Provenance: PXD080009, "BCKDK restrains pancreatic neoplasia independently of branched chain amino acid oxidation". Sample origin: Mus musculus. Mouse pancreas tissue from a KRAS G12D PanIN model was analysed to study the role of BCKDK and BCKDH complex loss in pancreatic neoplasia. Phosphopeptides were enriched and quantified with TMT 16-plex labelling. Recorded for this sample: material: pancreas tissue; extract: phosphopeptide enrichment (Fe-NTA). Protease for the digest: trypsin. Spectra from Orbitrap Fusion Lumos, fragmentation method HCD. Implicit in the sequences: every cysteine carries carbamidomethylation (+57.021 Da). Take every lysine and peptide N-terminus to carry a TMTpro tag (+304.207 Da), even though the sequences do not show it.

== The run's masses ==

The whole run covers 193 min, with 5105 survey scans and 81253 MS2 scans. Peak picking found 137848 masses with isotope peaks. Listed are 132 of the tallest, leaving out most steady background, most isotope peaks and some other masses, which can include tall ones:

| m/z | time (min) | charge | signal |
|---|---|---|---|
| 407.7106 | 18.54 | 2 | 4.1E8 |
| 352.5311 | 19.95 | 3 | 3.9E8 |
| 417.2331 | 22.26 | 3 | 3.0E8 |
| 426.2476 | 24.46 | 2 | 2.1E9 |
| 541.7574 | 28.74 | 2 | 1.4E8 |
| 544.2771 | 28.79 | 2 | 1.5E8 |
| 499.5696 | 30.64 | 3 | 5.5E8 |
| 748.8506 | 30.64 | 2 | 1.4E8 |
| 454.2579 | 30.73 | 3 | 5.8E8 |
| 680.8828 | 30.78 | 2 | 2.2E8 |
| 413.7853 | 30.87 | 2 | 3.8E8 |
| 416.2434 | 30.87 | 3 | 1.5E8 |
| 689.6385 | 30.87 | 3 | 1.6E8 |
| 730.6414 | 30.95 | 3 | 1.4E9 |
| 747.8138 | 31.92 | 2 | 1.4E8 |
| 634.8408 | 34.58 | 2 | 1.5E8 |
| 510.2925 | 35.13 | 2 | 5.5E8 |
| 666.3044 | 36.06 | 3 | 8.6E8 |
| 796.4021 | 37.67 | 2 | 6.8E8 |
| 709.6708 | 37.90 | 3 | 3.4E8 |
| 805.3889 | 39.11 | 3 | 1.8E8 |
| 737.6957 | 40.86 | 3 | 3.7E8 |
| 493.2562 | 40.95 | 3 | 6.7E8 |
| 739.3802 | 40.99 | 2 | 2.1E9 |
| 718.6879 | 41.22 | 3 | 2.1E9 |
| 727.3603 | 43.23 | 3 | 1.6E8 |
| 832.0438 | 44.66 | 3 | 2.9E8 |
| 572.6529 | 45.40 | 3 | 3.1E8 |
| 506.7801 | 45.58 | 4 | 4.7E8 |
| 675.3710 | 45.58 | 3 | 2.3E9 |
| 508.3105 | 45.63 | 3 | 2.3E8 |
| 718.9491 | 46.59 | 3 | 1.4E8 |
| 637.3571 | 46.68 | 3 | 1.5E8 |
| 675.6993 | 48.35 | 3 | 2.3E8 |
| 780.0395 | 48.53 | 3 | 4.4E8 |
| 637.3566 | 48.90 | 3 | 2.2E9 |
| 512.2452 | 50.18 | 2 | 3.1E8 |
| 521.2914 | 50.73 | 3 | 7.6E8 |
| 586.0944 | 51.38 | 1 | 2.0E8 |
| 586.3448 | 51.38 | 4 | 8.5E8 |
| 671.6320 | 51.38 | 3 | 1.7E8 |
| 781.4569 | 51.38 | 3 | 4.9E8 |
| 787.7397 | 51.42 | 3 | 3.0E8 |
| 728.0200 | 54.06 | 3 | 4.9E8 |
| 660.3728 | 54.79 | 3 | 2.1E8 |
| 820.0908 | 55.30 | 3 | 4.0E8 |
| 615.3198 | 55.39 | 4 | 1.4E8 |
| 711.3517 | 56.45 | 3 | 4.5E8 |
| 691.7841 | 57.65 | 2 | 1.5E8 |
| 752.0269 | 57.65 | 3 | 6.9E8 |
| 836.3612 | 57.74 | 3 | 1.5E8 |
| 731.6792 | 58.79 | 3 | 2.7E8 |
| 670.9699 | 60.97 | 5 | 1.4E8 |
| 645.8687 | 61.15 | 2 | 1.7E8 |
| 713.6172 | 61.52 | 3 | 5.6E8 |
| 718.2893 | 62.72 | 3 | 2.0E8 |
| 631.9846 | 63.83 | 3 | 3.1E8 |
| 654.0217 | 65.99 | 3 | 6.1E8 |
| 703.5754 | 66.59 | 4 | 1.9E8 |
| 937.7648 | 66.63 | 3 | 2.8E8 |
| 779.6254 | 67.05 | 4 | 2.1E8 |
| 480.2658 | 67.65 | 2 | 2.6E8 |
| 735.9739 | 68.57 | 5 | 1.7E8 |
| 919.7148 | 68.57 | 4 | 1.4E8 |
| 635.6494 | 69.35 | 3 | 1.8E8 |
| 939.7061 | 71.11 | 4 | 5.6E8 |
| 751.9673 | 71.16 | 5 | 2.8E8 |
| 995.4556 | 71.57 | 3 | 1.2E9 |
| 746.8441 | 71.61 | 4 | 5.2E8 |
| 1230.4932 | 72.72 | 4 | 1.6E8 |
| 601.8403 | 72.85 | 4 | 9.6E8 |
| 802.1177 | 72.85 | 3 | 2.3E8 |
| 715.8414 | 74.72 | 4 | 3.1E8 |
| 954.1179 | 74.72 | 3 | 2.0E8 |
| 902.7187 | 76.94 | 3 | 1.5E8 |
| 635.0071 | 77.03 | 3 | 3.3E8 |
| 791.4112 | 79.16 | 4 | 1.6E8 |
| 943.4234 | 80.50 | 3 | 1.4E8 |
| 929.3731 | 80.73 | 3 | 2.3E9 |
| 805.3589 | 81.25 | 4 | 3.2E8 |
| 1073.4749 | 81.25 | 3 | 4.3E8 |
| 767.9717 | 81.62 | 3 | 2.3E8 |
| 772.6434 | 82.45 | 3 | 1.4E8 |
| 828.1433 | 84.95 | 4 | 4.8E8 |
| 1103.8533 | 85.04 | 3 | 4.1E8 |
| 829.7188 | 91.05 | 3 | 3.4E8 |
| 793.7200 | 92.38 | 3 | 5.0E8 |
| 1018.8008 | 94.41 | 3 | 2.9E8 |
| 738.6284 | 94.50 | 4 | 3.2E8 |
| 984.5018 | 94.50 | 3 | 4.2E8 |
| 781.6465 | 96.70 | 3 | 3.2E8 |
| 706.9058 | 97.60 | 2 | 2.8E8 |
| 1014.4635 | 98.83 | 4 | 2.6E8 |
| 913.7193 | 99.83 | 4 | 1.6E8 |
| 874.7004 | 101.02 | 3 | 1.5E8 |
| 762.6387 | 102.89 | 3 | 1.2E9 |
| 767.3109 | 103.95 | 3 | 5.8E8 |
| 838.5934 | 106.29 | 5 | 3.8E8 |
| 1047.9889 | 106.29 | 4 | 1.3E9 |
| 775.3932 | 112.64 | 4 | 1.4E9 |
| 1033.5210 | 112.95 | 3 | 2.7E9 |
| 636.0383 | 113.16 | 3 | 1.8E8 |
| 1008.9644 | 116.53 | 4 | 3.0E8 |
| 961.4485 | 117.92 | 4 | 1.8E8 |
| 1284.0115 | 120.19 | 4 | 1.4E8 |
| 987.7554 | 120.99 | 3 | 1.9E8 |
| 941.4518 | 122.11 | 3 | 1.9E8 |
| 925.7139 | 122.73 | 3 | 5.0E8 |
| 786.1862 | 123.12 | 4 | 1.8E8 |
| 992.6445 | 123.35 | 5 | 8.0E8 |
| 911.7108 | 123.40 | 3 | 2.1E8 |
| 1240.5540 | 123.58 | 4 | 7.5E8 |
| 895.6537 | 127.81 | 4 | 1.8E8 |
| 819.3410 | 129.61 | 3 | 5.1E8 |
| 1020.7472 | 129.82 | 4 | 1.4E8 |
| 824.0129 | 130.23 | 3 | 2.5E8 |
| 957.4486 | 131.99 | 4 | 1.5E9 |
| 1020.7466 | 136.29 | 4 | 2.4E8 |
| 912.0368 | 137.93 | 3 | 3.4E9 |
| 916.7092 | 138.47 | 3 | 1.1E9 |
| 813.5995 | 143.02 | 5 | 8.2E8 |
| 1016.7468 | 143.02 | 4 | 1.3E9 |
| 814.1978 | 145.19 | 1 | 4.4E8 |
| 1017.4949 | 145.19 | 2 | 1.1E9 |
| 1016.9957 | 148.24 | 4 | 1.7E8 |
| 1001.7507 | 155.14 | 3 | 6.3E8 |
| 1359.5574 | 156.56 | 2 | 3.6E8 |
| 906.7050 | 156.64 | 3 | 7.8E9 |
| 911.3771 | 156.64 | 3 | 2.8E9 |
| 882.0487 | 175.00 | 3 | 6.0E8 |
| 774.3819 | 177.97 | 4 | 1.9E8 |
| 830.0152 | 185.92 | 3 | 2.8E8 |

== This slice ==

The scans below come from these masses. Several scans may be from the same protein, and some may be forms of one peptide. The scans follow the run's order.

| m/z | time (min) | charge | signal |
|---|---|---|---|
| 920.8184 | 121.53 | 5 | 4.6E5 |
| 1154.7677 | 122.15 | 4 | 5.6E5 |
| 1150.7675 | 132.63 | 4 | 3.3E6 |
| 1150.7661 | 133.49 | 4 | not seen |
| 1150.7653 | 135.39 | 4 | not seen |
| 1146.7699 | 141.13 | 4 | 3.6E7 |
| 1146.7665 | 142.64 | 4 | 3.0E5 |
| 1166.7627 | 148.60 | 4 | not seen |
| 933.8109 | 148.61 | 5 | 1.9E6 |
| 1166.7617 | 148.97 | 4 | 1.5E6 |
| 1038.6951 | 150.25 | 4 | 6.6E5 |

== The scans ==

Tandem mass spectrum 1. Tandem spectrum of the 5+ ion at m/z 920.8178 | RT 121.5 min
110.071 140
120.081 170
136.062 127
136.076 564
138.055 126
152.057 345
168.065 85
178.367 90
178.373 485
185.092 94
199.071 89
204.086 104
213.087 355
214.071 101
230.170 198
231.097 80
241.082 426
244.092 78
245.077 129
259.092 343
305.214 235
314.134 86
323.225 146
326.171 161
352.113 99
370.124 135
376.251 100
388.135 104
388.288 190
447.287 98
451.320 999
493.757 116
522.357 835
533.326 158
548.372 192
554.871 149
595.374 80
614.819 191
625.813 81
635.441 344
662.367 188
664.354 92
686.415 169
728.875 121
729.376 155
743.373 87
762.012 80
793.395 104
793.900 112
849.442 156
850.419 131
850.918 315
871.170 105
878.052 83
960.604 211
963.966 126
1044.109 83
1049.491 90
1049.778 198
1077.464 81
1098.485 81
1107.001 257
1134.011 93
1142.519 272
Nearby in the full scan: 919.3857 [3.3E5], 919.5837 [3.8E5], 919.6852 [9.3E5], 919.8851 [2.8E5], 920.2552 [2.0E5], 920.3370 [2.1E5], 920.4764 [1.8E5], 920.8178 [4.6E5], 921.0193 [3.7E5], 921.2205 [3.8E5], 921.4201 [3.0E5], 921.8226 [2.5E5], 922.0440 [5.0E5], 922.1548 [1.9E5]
Top candidate: IDEPNT[+79.9663]PYHNM[+15.9949]IGDDEDAYSDSEGNEVMTPDILAK
Match confidence: less likely, 15%
Lower-ranked matches: IDEPNTPYHNMIGDDEDAY[+79.9663]SDSEGNEVM[+15.9949]TPDILAK (less likely, 15%); IDEPNTPYHNM[+15.9949]IGDDEDAYSDSEGNEVMT[+79.9663]PDILAK (less likely, 15%); IDEPNTPYHNM[+15.9949]IGDDEDAY[+79.9663]SDSEGNEVMTPDILAK (less likely, 5%)
These differ only in where the modification sits.
Ion assignments (top candidate):
m/z 110.071: H immonium
m/z 136.076: Y immonium
m/z 305.214: tag ion
m/z 314.134: internal-TPD
m/z 326.171: internal-PDI
m/z 451.320: y1
m/z 522.357: y2
m/z 533.326: b2
m/z 635.441: y3
m/z 662.367: b3
m/z 960.604: y6

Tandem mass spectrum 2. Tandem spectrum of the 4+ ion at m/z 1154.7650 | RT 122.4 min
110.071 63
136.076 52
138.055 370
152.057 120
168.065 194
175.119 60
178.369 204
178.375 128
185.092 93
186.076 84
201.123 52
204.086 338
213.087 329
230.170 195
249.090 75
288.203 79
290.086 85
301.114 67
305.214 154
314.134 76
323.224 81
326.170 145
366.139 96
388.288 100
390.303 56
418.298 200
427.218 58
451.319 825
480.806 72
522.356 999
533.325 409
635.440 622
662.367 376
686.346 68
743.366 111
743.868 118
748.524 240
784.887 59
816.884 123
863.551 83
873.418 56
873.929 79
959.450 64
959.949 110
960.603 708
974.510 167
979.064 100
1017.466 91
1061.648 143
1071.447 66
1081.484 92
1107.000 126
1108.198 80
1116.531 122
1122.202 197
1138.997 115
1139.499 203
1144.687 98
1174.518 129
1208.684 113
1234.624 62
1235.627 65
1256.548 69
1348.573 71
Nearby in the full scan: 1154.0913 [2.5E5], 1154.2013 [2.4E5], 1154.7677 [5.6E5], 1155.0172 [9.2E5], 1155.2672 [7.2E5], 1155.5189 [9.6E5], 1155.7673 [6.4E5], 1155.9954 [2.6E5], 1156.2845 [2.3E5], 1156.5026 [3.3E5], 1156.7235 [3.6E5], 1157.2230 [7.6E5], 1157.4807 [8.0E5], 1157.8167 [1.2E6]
Top candidate: IDEPNTPYHNM[+15.9949]IGDDEDAYSDS[+79.9663]EGNEVM[+15.9949]TPDILAK
Match confidence: about even, 40%
Lower-ranked matches: IDEPNTPYHNM[+15.9949]IGDDEDAY[+79.9663]SDSEGNEVM[+15.9949]TPDILAK (less likely, 30%); IDEPNTPYHNM[+15.9949]IGDDEDAYS[+79.9663]DSEGNEVM[+15.9949]TPDILAK (less likely, 30%)
These differ only in where the modification sits.
Ion assignments (top candidate):
m/z 110.071: H immonium
m/z 136.076: Y immonium
m/z 185.092: internal-PD-CO
m/z 213.087: internal-PD
m/z 249.090: internal-M[+15.9949]T
m/z 301.114: internal-EGN
m/z 305.214: tag ion
m/z 314.134: internal-TPD
m/z 326.170: internal-PDI
m/z 390.303: a1
m/z 418.298: b1
m/z 427.218: internal-TPDI
m/z 451.319: y1
m/z 480.806: y6 2+
m/z 522.356: y2
m/z 533.325: b2
m/z 635.440: y3
m/z 662.367: b3
m/z 686.346: b9 2+
m/z 743.366: b10 2+
m/z 743.868: b10 2+ M+1
m/z 748.524: y4
m/z 816.884: b11 2+
m/z 863.551: y5
m/z 873.418: b12 2+
m/z 959.450: b14 2+
m/z 959.949: b14 2+ M+1
m/z 960.603: y6
m/z 974.510: b6
m/z 1061.648: y7
m/z 1081.484: b16 2+
m/z 1138.997: b17 2+
m/z 1139.499: b17 2+ M+1
m/z 1144.687: y8-CH4SO
m/z 1174.518: b18 2+
m/z 1208.684: y8
m/z 1234.624: b8
m/z 1235.627: b8 M+1
m/z 1348.573: b21-NH3 2+

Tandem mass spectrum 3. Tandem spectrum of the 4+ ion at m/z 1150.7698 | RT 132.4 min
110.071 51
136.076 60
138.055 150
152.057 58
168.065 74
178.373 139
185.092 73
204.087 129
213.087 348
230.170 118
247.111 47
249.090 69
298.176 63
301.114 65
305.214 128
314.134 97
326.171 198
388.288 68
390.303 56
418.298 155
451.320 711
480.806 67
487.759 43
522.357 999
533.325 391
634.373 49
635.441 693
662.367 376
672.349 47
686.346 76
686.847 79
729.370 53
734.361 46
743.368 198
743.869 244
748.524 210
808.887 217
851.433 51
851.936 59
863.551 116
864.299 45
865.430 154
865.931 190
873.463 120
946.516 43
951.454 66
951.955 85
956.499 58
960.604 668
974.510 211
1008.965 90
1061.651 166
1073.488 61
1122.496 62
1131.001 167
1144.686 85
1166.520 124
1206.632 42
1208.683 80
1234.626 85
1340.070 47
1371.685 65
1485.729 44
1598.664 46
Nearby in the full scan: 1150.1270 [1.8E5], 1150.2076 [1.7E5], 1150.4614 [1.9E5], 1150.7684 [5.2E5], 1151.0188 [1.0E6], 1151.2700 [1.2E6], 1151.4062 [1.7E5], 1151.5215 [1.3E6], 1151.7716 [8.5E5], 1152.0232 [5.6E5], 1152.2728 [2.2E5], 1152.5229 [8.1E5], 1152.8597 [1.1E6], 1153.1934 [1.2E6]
Top candidate: IDEPNTPYHNMIGDDEDAYS[+79.9663]DSEGNEVM[+15.9949]TPDILAK
Match confidence: about even, 50%
Lower-ranked matches: IDEPNTPYHNMIGDDEDAYSDS[+79.9663]EGNEVM[+15.9949]TPDILAK (less likely, 35%); IDEPNTPYHNMIGDDEDAY[+79.9663]SDSEGNEVM[+15.9949]TPDILAK (less likely, 10%)
These differ only in where the modification sits.
Ion assignments (top candidate):
m/z 110.071: H immonium
m/z 136.076: Y immonium
m/z 185.092: internal-PD-CO
m/z 213.087: internal-PD
m/z 247.111: internal-VM[+15.9949]
m/z 249.090: internal-M[+15.9949]T
m/z 301.114: internal-EGN
m/z 305.214: tag ion
m/z 314.134: internal-TPD
m/z 326.171: internal-PDI
m/z 390.303: a1
m/z 418.298: b1
m/z 451.320: y1
m/z 480.806: y6 2+
m/z 522.357: y2
m/z 533.325: b2
m/z 634.373: a3
m/z 635.441: y3
m/z 662.367: b3
m/z 686.346: b9 2+
m/z 686.847: b9 2+ M+1
m/z 734.361: b10-H2O 2+
m/z 743.368: b10 2+
m/z 743.869: b10 2+ M+1
m/z 748.524: y4
m/z 808.887: b11 2+
m/z 863.551: y5
m/z 865.430: b12 2+
m/z 865.931: b12 2+ M+1
m/z 873.463: b5
m/z 946.516: a6
m/z 951.454: b14 2+
m/z 951.955: b14 2+ M+1
m/z 956.499: b6-H2O
m/z 960.604: y6
m/z 974.510: b6
m/z 1008.965: b15 2+
m/z 1061.651: y7
m/z 1073.488: b16 2+
m/z 1122.496: b17-NH3 2+
m/z 1131.001: b17 2+
m/z 1144.686: y8-CH4SO
m/z 1166.520: b18 2+
m/z 1206.632: a8
m/z 1208.683: y8
m/z 1234.626: b8
m/z 1340.070: b21-H3PO4 2+
m/z 1371.685: b9
m/z 1485.729: b10

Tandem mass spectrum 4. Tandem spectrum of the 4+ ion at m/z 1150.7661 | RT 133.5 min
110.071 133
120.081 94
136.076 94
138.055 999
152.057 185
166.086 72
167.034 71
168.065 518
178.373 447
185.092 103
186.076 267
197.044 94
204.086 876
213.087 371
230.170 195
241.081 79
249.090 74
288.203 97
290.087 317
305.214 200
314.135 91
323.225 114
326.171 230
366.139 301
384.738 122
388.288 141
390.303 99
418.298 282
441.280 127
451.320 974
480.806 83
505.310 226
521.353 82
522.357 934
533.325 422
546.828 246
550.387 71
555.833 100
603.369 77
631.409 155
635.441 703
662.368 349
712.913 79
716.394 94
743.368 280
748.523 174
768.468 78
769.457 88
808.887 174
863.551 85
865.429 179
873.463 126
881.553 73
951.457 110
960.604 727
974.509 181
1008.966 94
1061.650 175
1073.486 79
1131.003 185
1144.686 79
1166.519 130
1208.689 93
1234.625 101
Top candidate: IDEPNTPYHNMIGDDEDAYSDS[+79.9663]EGNEVM[+15.9949]TPDILAK
Match confidence: less likely, 35%
Lower-ranked matches: IDEPNTPYHNMIGDDEDAY[+79.9663]SDSEGNEVM[+15.9949]TPDILAK (less likely, 35%); IDEPNTPYHNMIGDDEDAYS[+79.9663]DSEGNEVM[+15.9949]TPDILAK (less likely, 25%)
These differ only in where the modification sits.
Ion assignments (top candidate):
m/z 110.071: H immonium
m/z 136.076: Y immonium
m/z 185.092: internal-PD-CO
m/z 213.087: internal-PD
m/z 249.090: internal-M[+15.9949]T
m/z 305.214: tag ion
m/z 314.135: internal-TPD
m/z 326.171: internal-PDI
m/z 390.303: a1
m/z 418.298: b1
m/z 451.320: y1
m/z 480.806: y6 2+
m/z 522.357: y2
m/z 533.325: b2
m/z 635.441: y3
m/z 662.368: b3
m/z 743.368: b10 2+
m/z 748.523: y4
m/z 808.887: b11 2+
m/z 863.551: y5
m/z 865.429: b12 2+
m/z 873.463: b5
m/z 951.457: b14 2+
m/z 960.604: y6
m/z 974.509: b6
m/z 1008.966: b15 2+
m/z 1061.650: y7
m/z 1073.486: b16 2+
m/z 1131.003: b17 2+
m/z 1144.686: y8-CH4SO
m/z 1166.519: b18 2+
m/z 1208.689: y8
m/z 1234.625: b8

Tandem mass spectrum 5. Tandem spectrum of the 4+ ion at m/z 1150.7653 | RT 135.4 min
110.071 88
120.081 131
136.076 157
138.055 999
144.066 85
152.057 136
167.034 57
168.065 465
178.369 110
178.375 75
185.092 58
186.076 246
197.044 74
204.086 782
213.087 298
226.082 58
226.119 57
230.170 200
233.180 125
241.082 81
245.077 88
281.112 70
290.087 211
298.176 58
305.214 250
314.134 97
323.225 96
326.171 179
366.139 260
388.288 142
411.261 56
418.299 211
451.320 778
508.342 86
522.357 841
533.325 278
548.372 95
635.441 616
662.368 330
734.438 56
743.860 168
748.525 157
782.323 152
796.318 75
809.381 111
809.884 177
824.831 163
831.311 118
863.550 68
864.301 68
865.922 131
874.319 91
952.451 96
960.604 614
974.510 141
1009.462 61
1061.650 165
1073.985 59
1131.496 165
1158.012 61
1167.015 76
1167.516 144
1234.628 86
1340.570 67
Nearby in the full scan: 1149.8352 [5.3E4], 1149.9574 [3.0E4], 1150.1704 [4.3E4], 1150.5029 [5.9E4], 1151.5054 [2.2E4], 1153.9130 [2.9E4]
Top candidate: IDEPNTPYHNMIGDDEDAYSDS[+79.9663]EGNEVM[+15.9949]TPDILAK
Match confidence: less likely, 25%
Lower-ranked matches: IDEPNTPYHNMIGDDEDAYS[+79.9663]DSEGNEVM[+15.9949]TPDILAK (less likely, 25%); IDEPNTPYHNM[+15.9949]IGDDEDAYSDS[+79.9663]EGNEVMTPDILAK (less likely, 15%); IDEPNTPYHNMIGDDEDAY[+79.9663]SDSEGNEVM[+15.9949]TPDILAK (less likely, 15%)
These differ only in where the modification sits.
Ion assignments (top candidate):
m/z 110.071: H immonium
m/z 136.076: Y immonium
m/z 305.214: tag ion
m/z 314.134: internal-TPD
m/z 326.171: internal-PDI
m/z 418.299: b1
m/z 451.320: y1
m/z 522.357: y2
m/z 533.325: b2
m/z 635.441: y3
m/z 662.368: b3
m/z 748.525: y4
m/z 863.550: y5
m/z 952.451: y14 2+
m/z 960.604: y6
m/z 974.510: b6
m/z 1061.650: y7
m/z 1158.012: b18-NH3 2+
m/z 1234.628: b8
m/z 1340.570: b21-NH3 2+

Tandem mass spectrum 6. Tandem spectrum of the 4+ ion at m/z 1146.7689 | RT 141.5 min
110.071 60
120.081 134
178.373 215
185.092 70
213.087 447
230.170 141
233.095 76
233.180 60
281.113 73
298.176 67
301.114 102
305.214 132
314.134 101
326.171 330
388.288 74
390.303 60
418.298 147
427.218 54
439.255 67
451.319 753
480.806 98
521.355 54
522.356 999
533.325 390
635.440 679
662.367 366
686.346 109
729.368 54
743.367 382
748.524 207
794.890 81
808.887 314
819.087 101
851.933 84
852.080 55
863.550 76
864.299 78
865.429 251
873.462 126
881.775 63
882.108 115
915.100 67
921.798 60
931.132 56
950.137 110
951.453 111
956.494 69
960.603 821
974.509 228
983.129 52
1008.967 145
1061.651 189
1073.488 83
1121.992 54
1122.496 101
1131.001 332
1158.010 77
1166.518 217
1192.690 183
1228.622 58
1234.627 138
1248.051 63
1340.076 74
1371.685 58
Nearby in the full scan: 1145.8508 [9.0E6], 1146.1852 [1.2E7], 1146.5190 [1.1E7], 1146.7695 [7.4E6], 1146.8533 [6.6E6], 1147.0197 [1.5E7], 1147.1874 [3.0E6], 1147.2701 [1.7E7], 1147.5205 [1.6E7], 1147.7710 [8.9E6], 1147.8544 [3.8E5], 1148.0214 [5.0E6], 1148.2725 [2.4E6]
Top candidate: IDEPNTPYHNMIGDDEDAYS[+79.9663]DSEGNEVMTPDILAK
Match confidence: about even, 60%
Lower-ranked matches: IDEPNTPYHNMIGDDEDAYSDS[+79.9663]EGNEVMTPDILAK (less likely, 35%); IDEPNTPYHNMIGDDEDAY[+79.9663]SDSEGNEVMTPDILAK (less likely, 5%)
These differ only in where the modification sits.
Ion assignments (top candidate):
m/z 110.071: H immonium
m/z 185.092: internal-PD-CO
m/z 213.087: internal-PD
m/z 233.095: internal-MT
m/z 301.114: internal-EGN
m/z 305.214: tag ion
m/z 314.134: internal-TPD
m/z 326.171: internal-PDI
m/z 390.303: a1
m/z 418.298: b1
m/z 427.218: internal-TPDI
m/z 439.255: internal-PDIL
m/z 451.319: y1
m/z 480.806: y6 2+
m/z 522.356: y2
m/z 533.325: b2
m/z 635.440: y3
m/z 662.367: b3
m/z 686.346: b9 2+
m/z 743.367: b10 2+
m/z 748.524: y4
m/z 808.887: b11 2+
m/z 863.550: y5
m/z 865.429: b12 2+
m/z 873.462: b5
m/z 951.453: b14 2+
m/z 956.494: b6-H2O
m/z 960.603: y6
m/z 974.509: b6
m/z 1008.967: b15 2+
m/z 1061.651: y7
m/z 1073.488: b16 2+
m/z 1121.992: b17-H2O 2+
m/z 1122.496: b17-NH3 2+
m/z 1131.001: b17 2+
m/z 1158.010: b18-NH3 2+
m/z 1166.518: b18 2+
m/z 1192.690: y8
m/z 1234.627: b8
m/z 1248.051: b19 2+
m/z 1340.076: b21-H3PO4 2+
m/z 1371.685: b9

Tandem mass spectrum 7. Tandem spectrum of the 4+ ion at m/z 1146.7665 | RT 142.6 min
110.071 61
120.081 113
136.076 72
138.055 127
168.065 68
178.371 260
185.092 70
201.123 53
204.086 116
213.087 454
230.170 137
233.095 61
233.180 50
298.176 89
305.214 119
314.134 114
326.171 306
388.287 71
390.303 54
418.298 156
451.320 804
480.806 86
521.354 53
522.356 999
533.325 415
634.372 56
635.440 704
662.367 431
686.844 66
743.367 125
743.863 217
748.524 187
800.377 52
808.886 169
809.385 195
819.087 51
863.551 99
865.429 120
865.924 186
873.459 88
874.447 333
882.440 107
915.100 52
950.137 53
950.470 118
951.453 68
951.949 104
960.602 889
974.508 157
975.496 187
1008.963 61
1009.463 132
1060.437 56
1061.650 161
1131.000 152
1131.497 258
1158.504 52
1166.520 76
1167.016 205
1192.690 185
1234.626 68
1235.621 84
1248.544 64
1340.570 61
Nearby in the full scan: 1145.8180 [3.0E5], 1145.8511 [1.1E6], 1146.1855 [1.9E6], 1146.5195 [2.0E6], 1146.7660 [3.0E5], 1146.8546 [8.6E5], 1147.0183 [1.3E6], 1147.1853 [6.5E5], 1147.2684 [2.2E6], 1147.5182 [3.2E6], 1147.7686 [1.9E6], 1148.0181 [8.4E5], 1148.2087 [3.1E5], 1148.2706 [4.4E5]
Top candidate: IDEPNTPYHNMIGDDEDAYSDS[+79.9663]EGNEVMTPDILAK
Match confidence: about even, 40%
Lower-ranked matches: IDEPNTPYHNMIGDDEDAYS[+79.9663]DSEGNEVMTPDILAK (less likely, 35%); IDEPNTPYHNMIGDDEDAY[+79.9663]SDSEGNEVMTPDILAK (less likely, 25%)
These differ only in where the modification sits.
Ion assignments (top candidate):
m/z 110.071: H immonium
m/z 136.076: Y immonium
m/z 185.092: internal-PD-CO
m/z 213.087: internal-PD
m/z 233.095: internal-MT
m/z 305.214: tag ion
m/z 314.134: internal-TPD
m/z 326.171: internal-PDI
m/z 390.303: a1
m/z 418.298: b1
m/z 451.320: y1
m/z 480.806: y6 2+
m/z 522.356: y2
m/z 533.325: b2
m/z 634.372: a3
m/z 635.440: y3
m/z 662.367: b3
m/z 743.367: b10 2+
m/z 743.863: b10 2+ M+1
m/z 748.524: y4
m/z 800.377: b11-NH3 2+
m/z 808.886: b11 2+
m/z 809.385: b11 2+ M+1
m/z 863.551: y5
m/z 865.429: b12 2+
m/z 865.924: b12 2+ M+1
m/z 873.459: b5
m/z 951.453: b14 2+
m/z 951.949: b14 2+ M+1
m/z 960.602: y6
m/z 974.508: b6
m/z 1008.963: b15 2+
m/z 1009.463: b15 2+ M+1
m/z 1061.650: y7
m/z 1131.000: b17 2+
m/z 1131.497: b17 2+ M+1
m/z 1166.520: b18 2+
m/z 1167.016: b18 2+ M+1
m/z 1192.690: y8
m/z 1234.626: b8
m/z 1235.621: b8 M+1
m/z 1340.570: b21-NH3 2+

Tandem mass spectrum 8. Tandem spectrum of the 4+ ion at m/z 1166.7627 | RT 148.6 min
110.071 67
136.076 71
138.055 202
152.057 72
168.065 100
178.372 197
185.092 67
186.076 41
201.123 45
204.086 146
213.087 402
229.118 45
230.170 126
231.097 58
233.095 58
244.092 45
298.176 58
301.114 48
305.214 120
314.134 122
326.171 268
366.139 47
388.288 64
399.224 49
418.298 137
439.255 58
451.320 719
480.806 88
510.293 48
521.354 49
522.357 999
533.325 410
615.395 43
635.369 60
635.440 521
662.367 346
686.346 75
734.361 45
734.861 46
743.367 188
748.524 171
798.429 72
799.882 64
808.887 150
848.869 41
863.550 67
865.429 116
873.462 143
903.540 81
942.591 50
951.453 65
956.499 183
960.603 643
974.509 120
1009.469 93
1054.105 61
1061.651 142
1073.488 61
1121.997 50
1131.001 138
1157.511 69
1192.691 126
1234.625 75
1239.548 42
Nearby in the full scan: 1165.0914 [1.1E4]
Top candidate: IDEPNTPYHNMIGDDEDAYS[+79.9663]DS[+79.9663]EGNEVMTPDILAK
Match confidence: more likely than not, 65%
Lower-ranked matches: IDEPNTPYHNMIGDDEDAY[+79.9663]SDS[+79.9663]EGNEVMTPDILAK (less likely, 15%); IDEPNTPYHNMIGDDEDAY[+79.9663]S[+79.9663]DSEGNEVMTPDILAK (less likely, 15%)
These differ only in where the modification sits.
Ion assignments (top candidate):
m/z 110.071: H immonium
m/z 136.076: Y immonium
m/z 185.092: internal-PD-CO
m/z 201.123: internal-EV-CO
m/z 213.087: internal-PD
m/z 229.118: internal-EV
m/z 233.095: internal-MT
m/z 244.092: internal-NE
m/z 301.114: internal-EGN
m/z 305.214: tag ion
m/z 314.134: internal-TPD
m/z 326.171: internal-PDI
m/z 418.298: b1
m/z 439.255: internal-PDIL
m/z 451.320: y1
m/z 480.806: y6 2+
m/z 510.293: internal-PDILA
m/z 522.357: y2
m/z 533.325: b2
m/z 635.440: y3
m/z 662.367: b3
m/z 686.346: b9 2+
m/z 734.361: b10-H2O 2+
m/z 734.861: b10-NH3 2+
m/z 743.367: b10 2+
m/z 748.524: y4
m/z 799.882: b11-H2O 2+
m/z 808.887: b11 2+
m/z 863.550: y5
m/z 865.429: b12 2+
m/z 873.462: b5
m/z 942.591: y6-H2O
m/z 951.453: b14 2+
m/z 956.499: b6-H2O
m/z 960.603: y6
m/z 974.509: b6
m/z 1061.651: y7
m/z 1073.488: b16 2+
m/z 1121.997: b17-H2O 2+
m/z 1131.001: b17 2+
m/z 1157.511: b18-H2O 2+
m/z 1192.691: y8
m/z 1234.625: b8
m/z 1239.548: b19-NH3 2+

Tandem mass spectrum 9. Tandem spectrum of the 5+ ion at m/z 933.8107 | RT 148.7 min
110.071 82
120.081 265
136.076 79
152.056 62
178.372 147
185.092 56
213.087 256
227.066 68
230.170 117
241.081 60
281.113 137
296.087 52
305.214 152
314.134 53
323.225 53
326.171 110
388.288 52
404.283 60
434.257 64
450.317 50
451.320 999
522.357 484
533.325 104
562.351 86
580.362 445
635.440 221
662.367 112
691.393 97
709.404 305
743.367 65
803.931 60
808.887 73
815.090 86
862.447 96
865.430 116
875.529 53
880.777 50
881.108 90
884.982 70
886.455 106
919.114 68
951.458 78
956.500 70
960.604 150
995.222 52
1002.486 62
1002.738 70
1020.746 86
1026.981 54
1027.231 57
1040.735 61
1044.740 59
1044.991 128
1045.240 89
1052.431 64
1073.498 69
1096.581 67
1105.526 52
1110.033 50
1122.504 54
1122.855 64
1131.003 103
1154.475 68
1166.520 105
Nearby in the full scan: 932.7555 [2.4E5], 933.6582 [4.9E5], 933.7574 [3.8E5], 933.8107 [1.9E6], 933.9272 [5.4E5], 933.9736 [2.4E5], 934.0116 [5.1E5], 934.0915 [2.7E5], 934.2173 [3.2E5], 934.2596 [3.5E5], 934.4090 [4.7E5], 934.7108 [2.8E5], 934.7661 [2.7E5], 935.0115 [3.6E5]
Top candidate: IDEPNTPYHNMIGDDEDAYSDS[+79.9663]EGNEVMT[+79.9663]PDILAK isolated at M+1
Match confidence: about even, 40%
Lower-ranked matches: IDEPNTPYHNMIGDDEDAYS[+79.9663]DSEGNEVMT[+79.9663]PDILAK isolated at M+1 (less likely, 30%); IDEPNTPYHNMIGDDEDAY[+79.9663]SDSEGNEVMT[+79.9663]PDILAK isolated at M+1 (less likely, 10%); IDEPNTPYHNMIGDDEDAYS[+79.9663]DS[+79.9663]EGNEVMTPDILAK isolated at M+1 (less likely, 5%)
These differ only in where the modification sits.
Ion assignments (top candidate):
m/z 110.071: H immonium
m/z 136.076: Y immonium
m/z 305.214: tag ion
m/z 326.171: internal-PDI
m/z 451.320: y1
m/z 522.357: y2
m/z 533.325: b2
m/z 635.440: y3
m/z 662.367: b3
m/z 743.367: b10 2+
m/z 808.887: b11 2+
m/z 865.430: b12 2+
m/z 951.458: b14 2+
m/z 956.500: b6-H2O
m/z 960.604: y6
m/z 1073.498: b16 2+
m/z 1131.003: b17 2+
m/z 1166.520: b18 2+

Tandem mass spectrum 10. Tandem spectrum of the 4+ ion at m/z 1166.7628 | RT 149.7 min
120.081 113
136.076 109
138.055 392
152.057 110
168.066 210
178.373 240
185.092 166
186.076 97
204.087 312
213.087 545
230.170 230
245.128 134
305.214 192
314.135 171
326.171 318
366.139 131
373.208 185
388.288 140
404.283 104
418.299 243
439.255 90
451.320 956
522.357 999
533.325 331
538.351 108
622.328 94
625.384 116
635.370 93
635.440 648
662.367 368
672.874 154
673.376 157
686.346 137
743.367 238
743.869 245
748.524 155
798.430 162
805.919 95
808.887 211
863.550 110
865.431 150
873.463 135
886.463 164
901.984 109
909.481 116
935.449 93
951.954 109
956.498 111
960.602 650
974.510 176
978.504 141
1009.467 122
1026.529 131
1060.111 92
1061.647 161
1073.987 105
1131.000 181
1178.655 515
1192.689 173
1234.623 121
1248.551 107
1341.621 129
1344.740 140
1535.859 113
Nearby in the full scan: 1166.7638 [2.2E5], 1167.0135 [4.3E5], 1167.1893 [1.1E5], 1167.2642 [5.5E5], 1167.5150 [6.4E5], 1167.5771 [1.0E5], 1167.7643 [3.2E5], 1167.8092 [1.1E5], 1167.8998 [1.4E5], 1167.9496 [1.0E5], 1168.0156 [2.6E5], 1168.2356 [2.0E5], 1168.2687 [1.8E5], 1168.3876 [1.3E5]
Top candidate: IDEPNTPYHNMIGDDEDAYS[+79.9663]DS[+79.9663]EGNEVMTPDILAK
Match confidence: more likely than not, 65%
Lower-ranked matches: IDEPNTPYHNMIGDDEDAY[+79.9663]S[+79.9663]DSEGNEVMTPDILAK (less likely, 15%); IDEPNTPYHNMIGDDEDAY[+79.9663]SDS[+79.9663]EGNEVMTPDILAK (less likely, 15%)
These differ only in where the modification sits.
Ion assignments (top candidate):
m/z 136.076: Y immonium
m/z 185.092: internal-PD-CO
m/z 213.087: internal-PD
m/z 305.214: tag ion
m/z 314.135: internal-TPD
m/z 326.171: internal-PDI
m/z 418.299: b1
m/z 439.255: internal-PDIL
m/z 451.320: y1
m/z 522.357: y2
m/z 533.325: b2
m/z 635.440: y3
m/z 662.367: b3
m/z 686.346: b9 2+
m/z 743.367: b10 2+
m/z 743.869: b10 2+ M+1
m/z 748.524: y4
m/z 808.887: b11 2+
m/z 863.550: y5
m/z 865.431: b12 2+
m/z 873.463: b5
m/z 935.449: y14-H2O 2+
m/z 956.498: b6-H2O
m/z 960.602: y6
m/z 974.510: b6
m/z 1061.647: y7
m/z 1131.000: b17 2+
m/z 1192.689: y8
m/z 1234.623: b8

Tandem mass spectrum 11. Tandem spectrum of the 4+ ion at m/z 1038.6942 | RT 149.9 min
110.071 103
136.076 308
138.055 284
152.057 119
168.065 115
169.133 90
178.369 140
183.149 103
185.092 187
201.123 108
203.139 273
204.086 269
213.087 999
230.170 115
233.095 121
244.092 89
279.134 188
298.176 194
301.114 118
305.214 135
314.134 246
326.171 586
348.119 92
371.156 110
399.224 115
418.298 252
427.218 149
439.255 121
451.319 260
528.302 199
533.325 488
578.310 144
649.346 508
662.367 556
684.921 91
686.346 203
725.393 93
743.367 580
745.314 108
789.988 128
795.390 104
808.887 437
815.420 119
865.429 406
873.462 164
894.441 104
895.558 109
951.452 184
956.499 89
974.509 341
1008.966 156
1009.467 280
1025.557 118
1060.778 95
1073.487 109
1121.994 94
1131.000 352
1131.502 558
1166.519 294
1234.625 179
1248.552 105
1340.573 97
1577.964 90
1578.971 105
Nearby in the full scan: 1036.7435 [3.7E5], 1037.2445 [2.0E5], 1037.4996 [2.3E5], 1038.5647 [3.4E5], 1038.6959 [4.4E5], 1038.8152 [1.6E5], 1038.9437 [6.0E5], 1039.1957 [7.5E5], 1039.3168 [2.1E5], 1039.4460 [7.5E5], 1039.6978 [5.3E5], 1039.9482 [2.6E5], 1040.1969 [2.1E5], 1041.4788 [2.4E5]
Top candidate: IDEPNTPYHNMIGDDEDAYSDSEGNEVMT[+79.9663]PDILA
Match confidence: less likely, 35%
Lower-ranked matches: IDEPNTPYHNMIGDDEDAY[+79.9663]SDSEGNEVMTPDILA (less likely, 30%); IDEPNTPYHNMIGDDEDAYSDS[+79.9663]EGNEVMTPDILA (less likely, 15%); IDEPNTPYHNMIGDDEDAYS[+79.9663]DSEGNEVMTPDILA (less likely, 15%)
These differ only in where the modification sits.
Ion assignments (top candidate):
m/z 110.071: H immonium
m/z 136.076: Y immonium
m/z 185.092: internal-PD-CO
m/z 203.139: y2
m/z 213.087: internal-PD
m/z 244.092: internal-NE
m/z 301.114: internal-EGN
m/z 305.214: tag ion
m/z 326.171: internal-PDI
m/z 418.298: b1
m/z 439.255: internal-PDIL
m/z 528.302: y5
m/z 533.325: b2
m/z 662.367: b3
m/z 686.346: b9 2+
m/z 743.367: b10 2+
m/z 808.887: b11 2+
m/z 865.429: b12 2+
m/z 873.462: b5
m/z 951.452: b14 2+
m/z 956.499: b6-H2O
m/z 974.509: b6
m/z 1008.966: b15 2+
m/z 1009.467: b15 2+ M+1
m/z 1073.487: b16 2+
m/z 1121.994: b17-H2O 2+
m/z 1131.000: b17 2+
m/z 1131.502: b17 2+ M+1
m/z 1166.519: b18 2+
m/z 1234.625: b8
m/z 1340.573: b21-NH3 2+

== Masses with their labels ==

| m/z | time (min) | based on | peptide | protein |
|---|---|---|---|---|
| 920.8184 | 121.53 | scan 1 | IDEPNT[+79.9663]PYHNM[+15.9949]IGDDEDAYSDSEGNEVMTPDILAK (only a guess) | Ppp1r2, if the peptide is right |
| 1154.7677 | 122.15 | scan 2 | IDEPNTPYHNM[+15.9949]IGDDEDAYSDS[+79.9663]EGNEVM[+15.9949]TPDILAK (site uncertain) | Ppp1r2 |
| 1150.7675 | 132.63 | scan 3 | IDEPNTPYHNMIGDDEDAYS[+79.9663]DSEGNEVM[+15.9949]TPDILAK (site uncertain) | Ppp1r2 |
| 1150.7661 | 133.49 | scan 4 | IDEPNTPYHNMIGDDEDAYSDS[+79.9663]EGNEVM[+15.9949]TPDILAK (site uncertain) | Ppp1r2 |
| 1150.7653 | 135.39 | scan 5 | IDEPNTPYHNMIGDDEDAYSDS[+79.9663]EGNEVM[+15.9949]TPDILAK (site uncertain) | Ppp1r2 |
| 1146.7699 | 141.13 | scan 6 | IDEPNTPYHNMIGDDEDAYS[+79.9663]DSEGNEVMTPDILAK (site uncertain) | Ppp1r2 |
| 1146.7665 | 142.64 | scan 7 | IDEPNTPYHNMIGDDEDAYSDS[+79.9663]EGNEVMTPDILAK (site uncertain) | Ppp1r2 |
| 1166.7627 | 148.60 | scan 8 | IDEPNTPYHNMIGDDEDAYS[+79.9663]DS[+79.9663]EGNEVMTPDILAK (site uncertain) | Ppp1r2 |
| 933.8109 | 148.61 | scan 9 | IDEPNTPYHNMIGDDEDAYSDS[+79.9663]EGNEVMT[+79.9663]PDILAK isolated at M+1 (site uncertain) | Ppp1r2 |
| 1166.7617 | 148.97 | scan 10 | IDEPNTPYHNMIGDDEDAYS[+79.9663]DS[+79.9663]EGNEVMTPDILAK (site uncertain) | Ppp1r2 |
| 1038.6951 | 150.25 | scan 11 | IDEPNTPYHNMIGDDEDAYSDSEGNEVMT[+79.9663]PDILA (site uncertain) | Ppp1r2 |

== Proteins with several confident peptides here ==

- Scans 2, 3, 4, 5, 6, 7, 8, 9, 10 and 11: 2 peptides of Protein phosphatase inhibitor 2 (Ppp1r2, Q9DCL8). These scans cover residues 69-103 of its 206 residues. Scan 1 may belong here too.